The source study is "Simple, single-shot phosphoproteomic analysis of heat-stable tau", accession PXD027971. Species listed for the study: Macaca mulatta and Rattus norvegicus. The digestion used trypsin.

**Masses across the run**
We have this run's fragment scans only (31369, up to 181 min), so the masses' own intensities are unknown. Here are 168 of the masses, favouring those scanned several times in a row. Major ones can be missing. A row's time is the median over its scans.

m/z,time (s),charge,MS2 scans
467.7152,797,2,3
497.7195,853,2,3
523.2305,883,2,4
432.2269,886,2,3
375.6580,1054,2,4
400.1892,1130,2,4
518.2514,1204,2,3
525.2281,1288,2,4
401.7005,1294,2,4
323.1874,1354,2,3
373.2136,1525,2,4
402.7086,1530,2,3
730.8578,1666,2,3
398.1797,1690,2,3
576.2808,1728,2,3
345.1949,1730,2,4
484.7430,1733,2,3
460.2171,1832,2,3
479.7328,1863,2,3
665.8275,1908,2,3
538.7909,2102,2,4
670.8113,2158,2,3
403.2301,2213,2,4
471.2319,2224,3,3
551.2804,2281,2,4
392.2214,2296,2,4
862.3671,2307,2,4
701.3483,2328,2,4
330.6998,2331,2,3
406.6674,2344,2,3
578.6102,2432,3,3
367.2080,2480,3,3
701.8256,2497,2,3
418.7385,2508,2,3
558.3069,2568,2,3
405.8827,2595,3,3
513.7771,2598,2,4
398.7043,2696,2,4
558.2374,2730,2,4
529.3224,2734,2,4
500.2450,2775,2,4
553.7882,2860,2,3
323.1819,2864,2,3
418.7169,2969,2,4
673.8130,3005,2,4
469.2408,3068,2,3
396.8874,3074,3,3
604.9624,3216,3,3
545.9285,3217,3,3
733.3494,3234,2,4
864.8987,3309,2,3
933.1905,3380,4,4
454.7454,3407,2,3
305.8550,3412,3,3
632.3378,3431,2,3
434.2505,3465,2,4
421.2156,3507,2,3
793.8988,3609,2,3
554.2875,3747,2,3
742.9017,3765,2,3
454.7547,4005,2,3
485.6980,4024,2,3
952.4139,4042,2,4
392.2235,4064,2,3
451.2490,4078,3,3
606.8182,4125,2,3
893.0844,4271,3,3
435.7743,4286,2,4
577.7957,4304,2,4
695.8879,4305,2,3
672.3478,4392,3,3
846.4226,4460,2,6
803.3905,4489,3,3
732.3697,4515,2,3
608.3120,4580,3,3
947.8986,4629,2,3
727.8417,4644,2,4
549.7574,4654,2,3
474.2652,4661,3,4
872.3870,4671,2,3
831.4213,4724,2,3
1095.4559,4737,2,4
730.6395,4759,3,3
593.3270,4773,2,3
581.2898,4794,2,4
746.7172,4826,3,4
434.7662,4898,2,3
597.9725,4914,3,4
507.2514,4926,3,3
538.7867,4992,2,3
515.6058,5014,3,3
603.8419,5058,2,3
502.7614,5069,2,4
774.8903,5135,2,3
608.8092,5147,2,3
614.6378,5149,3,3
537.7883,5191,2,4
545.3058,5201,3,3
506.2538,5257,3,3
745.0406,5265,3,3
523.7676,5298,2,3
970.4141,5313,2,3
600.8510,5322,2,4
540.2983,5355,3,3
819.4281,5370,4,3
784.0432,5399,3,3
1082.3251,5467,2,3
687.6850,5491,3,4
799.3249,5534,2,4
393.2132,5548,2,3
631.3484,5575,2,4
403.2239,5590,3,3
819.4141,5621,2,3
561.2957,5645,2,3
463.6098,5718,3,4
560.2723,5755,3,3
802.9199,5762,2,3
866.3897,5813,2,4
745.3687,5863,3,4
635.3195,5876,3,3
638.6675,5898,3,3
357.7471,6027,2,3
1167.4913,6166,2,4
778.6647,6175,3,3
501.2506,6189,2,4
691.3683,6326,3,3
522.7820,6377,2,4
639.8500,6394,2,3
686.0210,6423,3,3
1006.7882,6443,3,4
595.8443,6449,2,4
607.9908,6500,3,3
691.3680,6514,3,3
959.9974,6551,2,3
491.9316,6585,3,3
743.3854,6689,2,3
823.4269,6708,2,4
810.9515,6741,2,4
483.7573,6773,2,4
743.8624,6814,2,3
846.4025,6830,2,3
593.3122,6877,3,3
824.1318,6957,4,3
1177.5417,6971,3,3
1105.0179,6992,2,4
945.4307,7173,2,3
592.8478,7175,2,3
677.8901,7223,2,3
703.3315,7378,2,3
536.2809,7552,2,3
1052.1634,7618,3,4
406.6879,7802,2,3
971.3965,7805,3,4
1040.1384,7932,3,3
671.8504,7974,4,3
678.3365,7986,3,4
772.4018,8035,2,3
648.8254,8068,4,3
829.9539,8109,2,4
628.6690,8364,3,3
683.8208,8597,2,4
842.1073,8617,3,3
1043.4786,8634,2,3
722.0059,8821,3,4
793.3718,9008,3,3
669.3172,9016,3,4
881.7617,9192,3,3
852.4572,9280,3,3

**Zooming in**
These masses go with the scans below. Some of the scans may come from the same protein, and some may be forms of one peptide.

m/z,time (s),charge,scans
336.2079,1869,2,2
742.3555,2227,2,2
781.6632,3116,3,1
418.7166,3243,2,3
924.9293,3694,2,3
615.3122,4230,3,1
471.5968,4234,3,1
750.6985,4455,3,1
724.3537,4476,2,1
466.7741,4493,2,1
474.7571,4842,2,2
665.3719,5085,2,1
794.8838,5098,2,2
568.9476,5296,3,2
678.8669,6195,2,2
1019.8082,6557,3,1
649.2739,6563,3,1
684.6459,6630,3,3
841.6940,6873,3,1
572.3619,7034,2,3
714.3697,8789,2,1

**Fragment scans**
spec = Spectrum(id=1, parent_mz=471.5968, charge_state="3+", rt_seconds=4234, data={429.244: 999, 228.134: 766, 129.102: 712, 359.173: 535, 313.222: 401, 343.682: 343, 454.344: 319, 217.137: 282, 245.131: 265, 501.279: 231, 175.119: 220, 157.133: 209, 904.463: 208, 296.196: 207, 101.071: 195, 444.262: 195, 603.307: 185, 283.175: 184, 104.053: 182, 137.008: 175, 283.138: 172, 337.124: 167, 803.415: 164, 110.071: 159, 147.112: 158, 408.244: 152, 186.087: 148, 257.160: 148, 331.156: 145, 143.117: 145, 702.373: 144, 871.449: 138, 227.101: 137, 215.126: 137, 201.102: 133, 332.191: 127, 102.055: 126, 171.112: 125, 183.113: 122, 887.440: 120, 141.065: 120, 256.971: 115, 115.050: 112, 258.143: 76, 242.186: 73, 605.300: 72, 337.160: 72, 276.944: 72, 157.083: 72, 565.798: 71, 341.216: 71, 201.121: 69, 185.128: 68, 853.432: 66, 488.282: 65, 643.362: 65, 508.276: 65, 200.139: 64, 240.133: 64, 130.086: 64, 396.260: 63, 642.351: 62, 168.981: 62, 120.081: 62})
Possible sequences:
1. GGAVLKEDTLPGQK (confidence 99%)
Source protein: Basigin (BSG, A0A5F8AUS2)
Peak assignments: imm. Q (101.071), imm. E (102.055), b2 (115.050), y1-H2O (129.102), y1-NH3 (130.086), y1 (147.112), b3 (186.087), y4++ (215.126), y2-H2O (257.160), y2-NH3 (258.143), y3 (332.191), y4 (429.244), y9++ (508.276), b9-H2O (853.432), b9 (871.449), y8 (887.440)

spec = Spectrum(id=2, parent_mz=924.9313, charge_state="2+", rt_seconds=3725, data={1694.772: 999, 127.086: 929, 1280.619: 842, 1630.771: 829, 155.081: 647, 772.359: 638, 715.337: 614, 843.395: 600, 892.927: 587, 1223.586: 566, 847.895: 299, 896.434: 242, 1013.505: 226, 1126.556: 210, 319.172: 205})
Possible sequences: none found

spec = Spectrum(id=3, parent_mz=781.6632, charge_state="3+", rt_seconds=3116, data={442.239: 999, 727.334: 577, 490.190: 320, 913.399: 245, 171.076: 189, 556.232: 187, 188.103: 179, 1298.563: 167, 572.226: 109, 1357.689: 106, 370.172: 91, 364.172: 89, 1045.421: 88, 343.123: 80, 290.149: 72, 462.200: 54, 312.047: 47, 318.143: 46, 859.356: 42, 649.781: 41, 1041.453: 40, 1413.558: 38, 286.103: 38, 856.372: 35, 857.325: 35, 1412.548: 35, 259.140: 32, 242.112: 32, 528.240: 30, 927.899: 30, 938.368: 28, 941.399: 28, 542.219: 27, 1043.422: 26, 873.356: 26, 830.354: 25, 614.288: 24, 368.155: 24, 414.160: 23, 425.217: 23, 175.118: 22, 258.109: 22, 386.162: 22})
Possible sequences:
1. GDP(+15.99)GFP(+15.99)GAQGEP(+15.99)GSQGEP(+15.99)GDP(+15.99)GPR (confidence 65%)
Source protein: Collagen type IV alpha 2 chain (COL4A2, F6XFH9), if the peptide is right
Peak assignments: internal-P(+15.99)G (171.076), y1 (175.118), internal-P(+15.99)GA (242.112), a3 (258.109), b3 (286.103), internal-P(+15.99)GF (318.143), b4 (343.123), y7++ (364.172), internal-P(+15.99)GAQ (370.172), y4-NH3 (425.217), y4 (442.239), a5 (462.200), b5 (490.190), y11-NH3++ (556.232), internal-P(+15.99)GSQGE (572.226), y6 (614.288), y13++ (649.781), y7 (727.334), y8 (856.372), b9 (859.356), y9 (913.399), y10 (1041.453), b11 (1045.421), y13 (1298.563), b15-NH3 (1413.558)

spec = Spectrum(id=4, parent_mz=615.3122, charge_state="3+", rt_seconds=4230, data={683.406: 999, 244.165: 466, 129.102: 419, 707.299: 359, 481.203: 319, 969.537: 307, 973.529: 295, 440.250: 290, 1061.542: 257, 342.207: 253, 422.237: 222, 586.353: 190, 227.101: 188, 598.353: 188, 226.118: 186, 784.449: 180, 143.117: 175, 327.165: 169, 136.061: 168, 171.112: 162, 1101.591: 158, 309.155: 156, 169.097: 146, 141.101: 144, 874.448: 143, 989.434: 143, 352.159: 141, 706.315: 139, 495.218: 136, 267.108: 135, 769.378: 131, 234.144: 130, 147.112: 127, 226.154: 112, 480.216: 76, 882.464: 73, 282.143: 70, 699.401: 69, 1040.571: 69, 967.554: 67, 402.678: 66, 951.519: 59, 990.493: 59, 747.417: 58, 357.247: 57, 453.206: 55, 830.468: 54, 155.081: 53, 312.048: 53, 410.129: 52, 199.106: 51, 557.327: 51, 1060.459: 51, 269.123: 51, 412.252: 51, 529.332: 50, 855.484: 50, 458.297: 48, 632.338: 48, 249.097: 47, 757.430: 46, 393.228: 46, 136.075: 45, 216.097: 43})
Possible sequences:
1. VN(+0.98)HEPEPAGGATPGATLPK (confidence 95%)
Source protein: Myc box-dependent-interacting protein 1 (EGK_05768, G7NB43)
Peak assignments: y1-H2O (129.102), internal-PA-CO (141.101), y1 (147.112), internal-PG (155.081), internal-PA (169.097), internal-TP-CO (171.112), internal-TP (199.106), internal-PAG (226.118), y2-H2O (226.154), internal-EP (227.101), y2 (244.165), internal-HE-H2O (249.097), internal-HE (267.108), internal-GATP (327.165), y7++ (342.207), b3 (352.159), y3 (357.247), b7++ (402.678), internal-PGATL (440.250), a4 (453.206), y4 (458.297), b4 (481.203), b10++ (495.218), y5 (529.332), y6 (586.353), y7 (683.406), b6 (707.299), y8 (784.449), y9 (855.484), y11-H2O (951.519), y11 (969.537), b10 (989.434), y12 (1040.571), b11 (1060.459)

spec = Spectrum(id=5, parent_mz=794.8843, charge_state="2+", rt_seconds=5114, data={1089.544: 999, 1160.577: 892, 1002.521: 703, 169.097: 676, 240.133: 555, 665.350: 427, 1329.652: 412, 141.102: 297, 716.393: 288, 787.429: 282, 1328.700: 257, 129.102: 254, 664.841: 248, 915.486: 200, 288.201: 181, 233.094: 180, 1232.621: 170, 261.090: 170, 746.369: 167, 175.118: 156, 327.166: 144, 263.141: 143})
Possible sequences:
1. MEPAASSQAAVEELR (confidence 99%)
Source protein: SH3 domain-containing kinase-binding protein 1 (SH3KBP1, F7B4U6)
Peak assignments: internal-PA-CO (141.102), internal-PA (169.097), y1 (175.118), a2 (233.094), internal-PAA (240.133), b2 (261.090), y2 (288.201), internal-PAAS (327.166), y13++ (664.841), y6 (716.393), y7 (787.429), y8 (915.486), y9 (1002.521), y10 (1089.544), y11 (1160.577), y13 (1328.700)

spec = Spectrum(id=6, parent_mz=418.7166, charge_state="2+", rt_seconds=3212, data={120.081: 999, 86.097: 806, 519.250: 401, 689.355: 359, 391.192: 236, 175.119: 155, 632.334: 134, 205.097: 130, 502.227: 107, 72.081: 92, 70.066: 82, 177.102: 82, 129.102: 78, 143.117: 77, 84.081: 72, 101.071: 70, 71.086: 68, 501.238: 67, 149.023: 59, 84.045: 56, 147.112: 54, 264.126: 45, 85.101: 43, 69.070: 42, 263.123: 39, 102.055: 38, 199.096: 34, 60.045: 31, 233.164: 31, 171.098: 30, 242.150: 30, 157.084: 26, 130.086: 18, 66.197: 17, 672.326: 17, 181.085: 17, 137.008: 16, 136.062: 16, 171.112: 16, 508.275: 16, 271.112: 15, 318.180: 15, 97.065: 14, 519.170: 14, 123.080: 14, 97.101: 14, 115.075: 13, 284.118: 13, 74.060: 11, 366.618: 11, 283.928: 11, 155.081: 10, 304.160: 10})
Possible sequences:
1. FGIQSER (confidence 99%)
Source protein: Src substrate cortactin (CTTN, A0A1D5RDP4)
Peak assignments: imm. S (60.045), imm. E-H2O (84.045), imm. L/I (86.097), imm. Q (101.071), imm. E (102.055), imm. F (120.081), internal-GI-CO (143.117), internal-GI (171.112), y1 (175.119), a2 (177.102), b2 (205.097), internal-IQ (242.150), y2 (304.160), b3 (318.180), y3 (391.192), y4-H2O (501.238), y4-NH3 (502.227), y4 (519.250), y5 (632.334), y6-NH3 (672.326), y6 (689.355)

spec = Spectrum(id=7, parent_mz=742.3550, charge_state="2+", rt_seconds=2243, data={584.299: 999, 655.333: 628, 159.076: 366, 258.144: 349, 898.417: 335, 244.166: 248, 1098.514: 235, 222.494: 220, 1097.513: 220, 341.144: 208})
Possible sequences:
1. SAVEAQNEAPENPK (confidence 99%)
Source protein: LRR binding FLII interacting protein 1 (LRRFIP1, A0A5F8A9S6)
Peak assignments: b2 (159.076), y2 (244.166), b3 (258.144), internal-PEN (341.144), y5 (584.299), y6 (655.333), y8 (898.417), y10 (1097.513), y10 13C (1098.514)

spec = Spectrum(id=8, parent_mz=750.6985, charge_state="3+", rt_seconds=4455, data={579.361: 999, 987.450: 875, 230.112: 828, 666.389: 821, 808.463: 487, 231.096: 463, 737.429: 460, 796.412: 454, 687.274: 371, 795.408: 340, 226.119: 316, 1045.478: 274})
Possible sequences:
1. MSDPQQPAASEGATAAASPPPLR (confidence 60%)
Source protein: Synaptic vesicle membrane protein VAT-1 homolog (VAT1, Q3I1S1), if the peptide is right
Peak assignments: internal-PQ (226.119), internal-AAS (230.112), y5 (579.361), y6 (666.389), b6 (687.274), y7 (737.429), y8 (808.463)

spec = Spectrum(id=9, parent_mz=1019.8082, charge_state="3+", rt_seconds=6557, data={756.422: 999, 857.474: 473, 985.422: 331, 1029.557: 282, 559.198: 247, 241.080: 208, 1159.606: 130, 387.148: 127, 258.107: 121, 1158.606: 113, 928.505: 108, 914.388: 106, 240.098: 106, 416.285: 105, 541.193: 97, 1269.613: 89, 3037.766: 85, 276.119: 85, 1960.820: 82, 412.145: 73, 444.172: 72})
Possible sequences:
1. (+42.01)-SEQGDLNQAIAEEGGTEQETATPENGIVK (confidence 90%)
Source protein: cAMP regulated phosphoprotein 21 (ARPP21, F7DCJ5)
Peak assignments: internal-EQ-H2O (240.098), b2-H2O (241.080), internal-EQ (258.107), b3 (387.148), y4 (416.285), b4 (444.172), b5-H2O (541.193), b5 (559.198), y7 (756.422), y8 (857.474), b8 (914.388), y9 (928.505), b9 (985.422), y10 (1029.557), y11 (1158.606), y11 13C (1159.606), y12-NH3 (1269.613)

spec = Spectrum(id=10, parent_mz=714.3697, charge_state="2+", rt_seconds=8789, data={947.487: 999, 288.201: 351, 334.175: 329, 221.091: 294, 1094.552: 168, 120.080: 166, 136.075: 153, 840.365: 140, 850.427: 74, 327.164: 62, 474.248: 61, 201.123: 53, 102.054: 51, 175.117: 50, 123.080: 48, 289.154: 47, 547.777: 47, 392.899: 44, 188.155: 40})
Possible sequences:
1. YGLFPANYVDLR (confidence 99%)
Source protein: Src substrate cortactin (CTTN, A0A1D5RDP4)
Peak assignments: imm. F (120.080), imm. Y (136.075), y1 (175.117), b2 (221.091), y2 (288.201), b3 (334.175), y8++ (474.248), y9++ (547.777), y7 (850.427), y8 (947.487), y9 (1094.552)

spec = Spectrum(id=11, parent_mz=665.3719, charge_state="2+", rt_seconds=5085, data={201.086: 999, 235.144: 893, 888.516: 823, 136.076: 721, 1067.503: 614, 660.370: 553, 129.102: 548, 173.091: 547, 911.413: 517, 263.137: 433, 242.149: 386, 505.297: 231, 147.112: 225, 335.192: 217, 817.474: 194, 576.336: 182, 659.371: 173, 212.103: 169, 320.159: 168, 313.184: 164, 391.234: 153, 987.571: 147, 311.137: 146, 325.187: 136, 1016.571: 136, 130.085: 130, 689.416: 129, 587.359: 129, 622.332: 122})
Possible sequences:
1. AELQAQLAAVSTK (confidence 99%)
Source protein: a variant or close relative of Golgin A3 (EGK_04383, G7N6J1)
Peak assignments: y1-H2O (129.102), y1-NH3 (130.085), y1 (147.112), a2 (173.091), b2 (201.086), internal-AAV (242.149), internal-LQA (313.184), y3 (335.192), y5 (505.297), y6 (576.336), y7 (689.416), y8 (817.474), y9 (888.516), y10 (1016.571)

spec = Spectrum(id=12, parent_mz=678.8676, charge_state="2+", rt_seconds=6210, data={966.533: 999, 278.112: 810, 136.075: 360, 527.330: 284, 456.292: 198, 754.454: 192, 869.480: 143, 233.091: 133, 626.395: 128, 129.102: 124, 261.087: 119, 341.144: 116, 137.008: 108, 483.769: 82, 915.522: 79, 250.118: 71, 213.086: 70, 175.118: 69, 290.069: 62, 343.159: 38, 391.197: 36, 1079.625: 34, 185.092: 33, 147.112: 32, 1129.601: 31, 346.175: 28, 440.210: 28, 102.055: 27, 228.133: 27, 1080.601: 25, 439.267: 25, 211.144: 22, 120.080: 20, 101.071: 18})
Possible sequences: unknown

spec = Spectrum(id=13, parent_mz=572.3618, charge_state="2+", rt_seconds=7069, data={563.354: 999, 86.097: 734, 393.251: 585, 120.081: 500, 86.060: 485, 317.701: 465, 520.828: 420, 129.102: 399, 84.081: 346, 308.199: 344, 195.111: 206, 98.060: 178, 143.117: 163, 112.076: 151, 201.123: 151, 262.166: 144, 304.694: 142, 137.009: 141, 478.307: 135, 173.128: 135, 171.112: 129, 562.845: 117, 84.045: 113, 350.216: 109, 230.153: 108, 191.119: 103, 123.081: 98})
Possible sequences: unknown

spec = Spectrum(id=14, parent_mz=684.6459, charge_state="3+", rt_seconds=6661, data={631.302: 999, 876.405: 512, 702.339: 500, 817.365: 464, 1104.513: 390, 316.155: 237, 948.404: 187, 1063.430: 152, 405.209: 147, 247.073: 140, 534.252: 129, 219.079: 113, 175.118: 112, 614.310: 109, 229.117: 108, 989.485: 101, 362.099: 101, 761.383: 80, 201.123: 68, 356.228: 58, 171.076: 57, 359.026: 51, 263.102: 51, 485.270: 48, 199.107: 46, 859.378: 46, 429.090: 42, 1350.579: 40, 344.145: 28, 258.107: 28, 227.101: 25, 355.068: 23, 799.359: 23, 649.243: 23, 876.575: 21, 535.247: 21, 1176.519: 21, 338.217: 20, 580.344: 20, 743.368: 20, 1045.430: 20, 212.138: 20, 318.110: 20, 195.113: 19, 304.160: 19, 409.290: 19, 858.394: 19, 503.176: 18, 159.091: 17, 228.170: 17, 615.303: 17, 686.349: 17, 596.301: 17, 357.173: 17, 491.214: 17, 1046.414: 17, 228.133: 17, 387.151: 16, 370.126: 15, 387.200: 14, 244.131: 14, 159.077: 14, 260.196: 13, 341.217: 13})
Possible sequences:
1. KVQEEFDIDMDAPETER (confidence 99%)
Source protein: Purkinje cell protein 4 (PCP4, H9EPH8)
Peak assignments: y1 (175.118), internal-PE-CO (199.107), internal-DI-CO (201.123), internal-DM-CO (219.079), internal-PE (227.101), internal-VQ (228.133), b2 (228.170), internal-DI (229.117), internal-DM (247.073), internal-QE (258.107), internal-FD (263.102), y2 (304.160), y5++ (316.155), internal-MDA (318.110), b3-H2O (338.217), internal-DID (344.145), b3 (356.228), internal-VQE (357.173), internal-DMD (362.099), internal-QEE (387.151), y3-H2O (387.200), y3 (405.209), b4 (485.270), internal-FDID (491.214), y4 (534.252), b5-H2O (596.301), b5 (614.310), y5 (631.302), y6 (702.339), b6-H2O (743.368), b6 (761.383), y7-H2O (799.359), y7 (817.365), b7-H2O (858.394), b7-NH3 (859.378), b7 (876.405), y8 (948.404), b8 (989.485), y9-H2O (1045.430), y9-NH3 (1046.414), y9 (1063.430), b9 (1104.513), y10 (1176.519), b11 (1350.579)

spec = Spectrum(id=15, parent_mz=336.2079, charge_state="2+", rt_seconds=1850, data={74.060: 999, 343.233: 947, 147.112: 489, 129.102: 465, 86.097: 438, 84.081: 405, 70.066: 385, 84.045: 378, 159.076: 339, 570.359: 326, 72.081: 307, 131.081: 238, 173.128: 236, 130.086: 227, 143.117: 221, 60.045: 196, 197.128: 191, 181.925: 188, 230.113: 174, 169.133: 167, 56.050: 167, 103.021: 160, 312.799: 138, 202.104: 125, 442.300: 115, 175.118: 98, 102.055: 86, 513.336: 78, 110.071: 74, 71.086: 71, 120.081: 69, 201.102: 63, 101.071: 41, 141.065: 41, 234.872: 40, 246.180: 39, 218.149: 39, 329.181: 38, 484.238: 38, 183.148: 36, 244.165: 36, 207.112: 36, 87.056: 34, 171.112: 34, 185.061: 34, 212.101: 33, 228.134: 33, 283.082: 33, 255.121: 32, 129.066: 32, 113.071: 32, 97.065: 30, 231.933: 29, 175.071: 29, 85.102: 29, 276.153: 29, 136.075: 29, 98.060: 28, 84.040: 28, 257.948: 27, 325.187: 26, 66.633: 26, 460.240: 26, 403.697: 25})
Possible sequences:
1. TGAVPVK (confidence 99%)
Source protein: APC membrane recruitment protein 2 (FAM123A, H9FFK7)
Peak assignments: imm. P (70.066), imm. V (72.081), a1 (74.060), imm. K-NH3 (84.081), internal-GA-CO (101.071), internal-GA (129.066), y1-H2O (129.102), y1-NH3 (130.086), a2 (131.081), b2-H2O (141.065), internal-AV-CO (143.117), y1 (147.112), b2 (159.076), internal-VP-CO (169.133), internal-AV (171.112), internal-VP (197.128), b3-H2O (212.101), internal-GAV (228.134), b3 (230.113), y2 (246.180), internal-GAVP (325.187), b4 (329.181), y3 (343.233), y4 (442.300), y5 (513.336), y6 (570.359)

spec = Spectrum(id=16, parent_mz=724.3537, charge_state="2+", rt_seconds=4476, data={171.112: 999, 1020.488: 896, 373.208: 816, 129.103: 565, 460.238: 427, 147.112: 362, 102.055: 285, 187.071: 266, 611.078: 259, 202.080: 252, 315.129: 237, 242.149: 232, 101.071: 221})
Possible sequences:
1. LGAGEGGEAFVSPEK (confidence 90%)
Source protein: Treacle ribosome biogenesis factor 1 (TCOF1, A0A5F8AIZ1)
Peak assignments: imm. E (102.055), y1-H2O (129.103), y1 (147.112), b2 (171.112), internal-GE (187.071), b3 (242.149), internal-GAGE (315.129), y3 (373.208), y4 (460.238), y10 (1020.488)

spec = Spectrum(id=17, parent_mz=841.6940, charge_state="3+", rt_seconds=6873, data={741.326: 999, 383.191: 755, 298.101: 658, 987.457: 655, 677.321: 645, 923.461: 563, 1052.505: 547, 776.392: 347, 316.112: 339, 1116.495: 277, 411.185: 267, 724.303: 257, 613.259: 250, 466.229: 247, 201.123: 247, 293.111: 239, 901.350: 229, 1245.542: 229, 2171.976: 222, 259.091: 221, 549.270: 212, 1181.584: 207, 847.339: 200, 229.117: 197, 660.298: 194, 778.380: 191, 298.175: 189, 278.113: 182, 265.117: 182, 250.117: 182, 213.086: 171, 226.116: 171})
Possible sequences: not identified

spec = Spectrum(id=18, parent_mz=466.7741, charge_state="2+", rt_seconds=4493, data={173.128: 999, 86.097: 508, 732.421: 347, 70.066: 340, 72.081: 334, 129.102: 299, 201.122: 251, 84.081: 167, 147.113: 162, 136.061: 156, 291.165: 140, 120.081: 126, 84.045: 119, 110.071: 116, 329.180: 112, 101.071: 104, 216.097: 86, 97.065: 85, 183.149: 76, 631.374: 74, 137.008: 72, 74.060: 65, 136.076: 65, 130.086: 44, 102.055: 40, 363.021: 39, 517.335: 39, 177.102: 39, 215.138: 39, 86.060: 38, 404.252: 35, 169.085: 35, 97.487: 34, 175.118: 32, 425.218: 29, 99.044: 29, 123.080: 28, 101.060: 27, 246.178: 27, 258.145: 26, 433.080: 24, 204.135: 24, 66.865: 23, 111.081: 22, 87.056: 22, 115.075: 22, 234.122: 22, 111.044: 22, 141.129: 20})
Possible sequences:
1. TVTNLLSGK (confidence 99%)
Source protein: Treacle ribosome biogenesis factor 1 (TCOF1, A0A5F8AIZ1)
Peak assignments: imm. V (72.081), a1 (74.060), imm. K-NH3 (84.081), imm. L/I (86.097), imm. N (87.056), y1-H2O (129.102), y1-NH3 (130.086), y1 (147.113), a2 (173.128), b2 (201.122), y2 (204.135), internal-TN (216.097), internal-LSG (258.145), y3 (291.165), internal-TNL (329.180), y4 (404.252), y5 (517.335), y6 (631.374), y7 (732.421)

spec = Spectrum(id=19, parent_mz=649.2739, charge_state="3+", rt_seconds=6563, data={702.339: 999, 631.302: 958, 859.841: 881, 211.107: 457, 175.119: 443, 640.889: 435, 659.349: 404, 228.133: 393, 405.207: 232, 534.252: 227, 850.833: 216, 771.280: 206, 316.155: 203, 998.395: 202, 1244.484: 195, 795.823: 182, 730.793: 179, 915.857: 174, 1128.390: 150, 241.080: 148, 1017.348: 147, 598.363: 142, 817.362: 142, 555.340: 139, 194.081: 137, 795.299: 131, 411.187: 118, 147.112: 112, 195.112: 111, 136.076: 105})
Compared with scan 14, the neutral mass is about 106.12 Da lighter. Recurring here: that scan's y1, y3, y4, y5, y5++, y6 and y7. Shifted by that mass: scan 14's b9 to 998.395 (b8 here), b11 to 1244.484 (b10 here).
Possible sequences:
1. VQEEFDIDMDAPETER with a sodium ion in place of a proton (+21.982 Da); the site is not settled (confidence 90%)
Source protein: Purkinje cell protein 4 (PCP4, H9EPH8)
Peak assignments: y1 (175.119), b2-NH3 (211.107), b2 (228.133), y5++ (316.155), y3 (405.207), y4 (534.252), y5 (631.302), y6 (702.339), y12++ (730.793), y7 (817.362), y14-H2O++ (850.833), y14++ (859.841), b8 (998.395), b10 (1244.484)

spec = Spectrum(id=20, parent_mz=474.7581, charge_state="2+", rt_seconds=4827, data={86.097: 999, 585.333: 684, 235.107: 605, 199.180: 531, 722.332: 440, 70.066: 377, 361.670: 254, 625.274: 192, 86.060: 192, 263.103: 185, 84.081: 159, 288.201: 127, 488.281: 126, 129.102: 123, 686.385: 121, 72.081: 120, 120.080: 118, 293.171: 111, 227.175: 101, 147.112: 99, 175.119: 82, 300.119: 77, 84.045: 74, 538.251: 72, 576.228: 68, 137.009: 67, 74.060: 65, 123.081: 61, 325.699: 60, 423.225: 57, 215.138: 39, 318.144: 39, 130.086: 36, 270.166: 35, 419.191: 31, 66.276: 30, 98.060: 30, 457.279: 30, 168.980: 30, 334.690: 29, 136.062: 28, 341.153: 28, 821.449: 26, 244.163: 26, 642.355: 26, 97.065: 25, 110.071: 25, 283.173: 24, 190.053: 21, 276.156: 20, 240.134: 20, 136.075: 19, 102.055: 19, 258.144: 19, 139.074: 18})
Possible sequences:
1. LLPSDFEK (confidence 90%)
Source protein: SH3 domain-containing kinase-binding protein 1 (SH3KBP1, F7B4U6)
Peak assignments: imm. P (70.066), imm. E-H2O (84.045), imm. K-NH3 (84.081), imm. L/I (86.097), imm. E (102.055), imm. F (120.080), y1-H2O (129.102), y1-NH3 (130.086), y1 (147.112), a2 (199.180), b2 (227.175), internal-DF-CO (235.107), y2-H2O (258.144), internal-DF (263.103), y2 (276.156), internal-PSD (300.119), y6++ (361.670), y3 (423.225), y4 (538.251), internal-PSDFE (576.228), y5 (625.274), y6 (722.332)

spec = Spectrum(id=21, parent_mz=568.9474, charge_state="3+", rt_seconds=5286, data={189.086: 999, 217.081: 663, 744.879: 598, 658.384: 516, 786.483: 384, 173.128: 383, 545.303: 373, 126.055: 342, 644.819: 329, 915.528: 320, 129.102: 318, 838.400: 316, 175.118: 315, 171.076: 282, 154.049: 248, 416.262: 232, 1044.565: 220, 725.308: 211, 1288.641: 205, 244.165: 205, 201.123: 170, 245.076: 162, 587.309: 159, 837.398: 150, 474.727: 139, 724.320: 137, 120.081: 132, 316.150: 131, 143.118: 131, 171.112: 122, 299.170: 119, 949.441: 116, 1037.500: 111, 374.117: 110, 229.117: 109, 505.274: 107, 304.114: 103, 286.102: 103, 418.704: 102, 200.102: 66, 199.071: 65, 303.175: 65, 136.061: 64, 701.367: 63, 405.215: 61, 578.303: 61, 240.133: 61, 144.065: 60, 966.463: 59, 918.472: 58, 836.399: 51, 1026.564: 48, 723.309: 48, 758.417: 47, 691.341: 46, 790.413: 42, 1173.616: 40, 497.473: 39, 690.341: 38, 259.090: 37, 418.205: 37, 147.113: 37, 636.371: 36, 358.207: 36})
Possible sequences:
1. SESLDEEEKLELQR (confidence 99%)
Source protein: cAMP regulated phosphoprotein 21 (ARPP21, F7DCJ5)
Peak assignments: internal-SL-CO (173.128), y1 (175.118), a2 (189.086), b2-H2O (199.071), internal-SL (201.123), b2 (217.081), internal-LD (229.117), internal-DE (245.076), internal-EE (259.090), b3-H2O (286.102), y2 (303.175), b3 (304.114), internal-SLD (316.150), internal-DEE (374.117), y3 (416.262), y4 (545.303), y9-H2O++ (578.303), y9++ (587.309), y10++ (644.819), y5 (658.384), y11++ (701.367), y12++ (744.879), y6 (786.483), y7 (915.528), y8-H2O (1026.564), y8 (1044.565), y9 (1173.616), y10 (1288.641)

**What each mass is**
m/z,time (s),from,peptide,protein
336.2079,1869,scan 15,TGAVPVK,FAM123A
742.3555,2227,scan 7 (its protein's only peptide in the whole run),SAVEAQNEAPENPK,LRRFIP1 (rests on one peptide)
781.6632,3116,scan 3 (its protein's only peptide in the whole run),GDP(+15.99)GFP(+15.99)GAQGEP(+15.99)GSQGEP(+15.99)GDP(+15.99)GPR (uncertain),"COL4A2, if the peptide is right (rests on one peptide)"
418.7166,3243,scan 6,FGIQSER,CTTN
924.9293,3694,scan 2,not assigned,-
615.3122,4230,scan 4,VN(+0.98)HEPEPAGGATPGATLPK,Myc box-dependent-interacting protein 1 (G7NB43)
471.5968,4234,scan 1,GGAVLKEDTLPGQK,BSG
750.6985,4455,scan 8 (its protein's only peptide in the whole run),MSDPQQPAASEGATAAASPPPLR (uncertain),"VAT1, if the peptide is right (rests on one peptide)"
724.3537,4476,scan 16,LGAGEGGEAFVSPEK,TCOF1
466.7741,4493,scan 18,TVTNLLSGK,TCOF1
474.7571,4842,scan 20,LLPSDFEK,SH3KBP1
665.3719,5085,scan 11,AELQAQLAAVSTK,a variant or close relative of Golgin A3 (G7N6J1)
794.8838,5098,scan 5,MEPAASSQAAVEELR,SH3KBP1
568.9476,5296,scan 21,SESLDEEEKLELQR,ARPP21
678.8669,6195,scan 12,not assigned,-
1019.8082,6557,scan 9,(+42.01)-SEQGDLNQAIAEEGGTEQETATPENGIVK,ARPP21
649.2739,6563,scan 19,"VQEEFDIDMDAPETER and a sodium ion in place of a proton (+21.982 Da), position not fixed by the fragments",PCP4
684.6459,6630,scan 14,KVQEEFDIDMDAPETER,PCP4
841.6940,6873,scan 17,not assigned,-
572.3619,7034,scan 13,not assigned,-
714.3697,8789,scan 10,YGLFPANYVDLR,CTTN

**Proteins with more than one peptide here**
- Scans 5 and 20: 2 peptides of SH3 domain-containing kinase-binding protein 1 (SH3KBP1, F7B4U6). These scans cover residues 369-376 and 643-657 of its 709 residues.
- Scans 6 and 10: 2 peptides of Src substrate cortactin (CTTN, A0A1D5RDP4). These scans cover residues 289-295 and 554-565 of its 566 residues.
- Scans 9 and 21: 2 peptides of cAMP regulated phosphoprotein 21 (ARPP21, F7DCJ5). These scans cover residues 2-44 of its 847 residues.
- Scans 14 and 19: 2 peptides of Purkinje cell protein 4 (PCP4, H9EPH8). These scans cover residues 25-41 of its 62 residues.
- Scans 16 and 18: 2 peptides of Treacle ribosome biogenesis factor 1 (TCOF1, A0A5F8AIZ1). These scans cover residues 147-155 and 1570-1584 of its 1652 residues.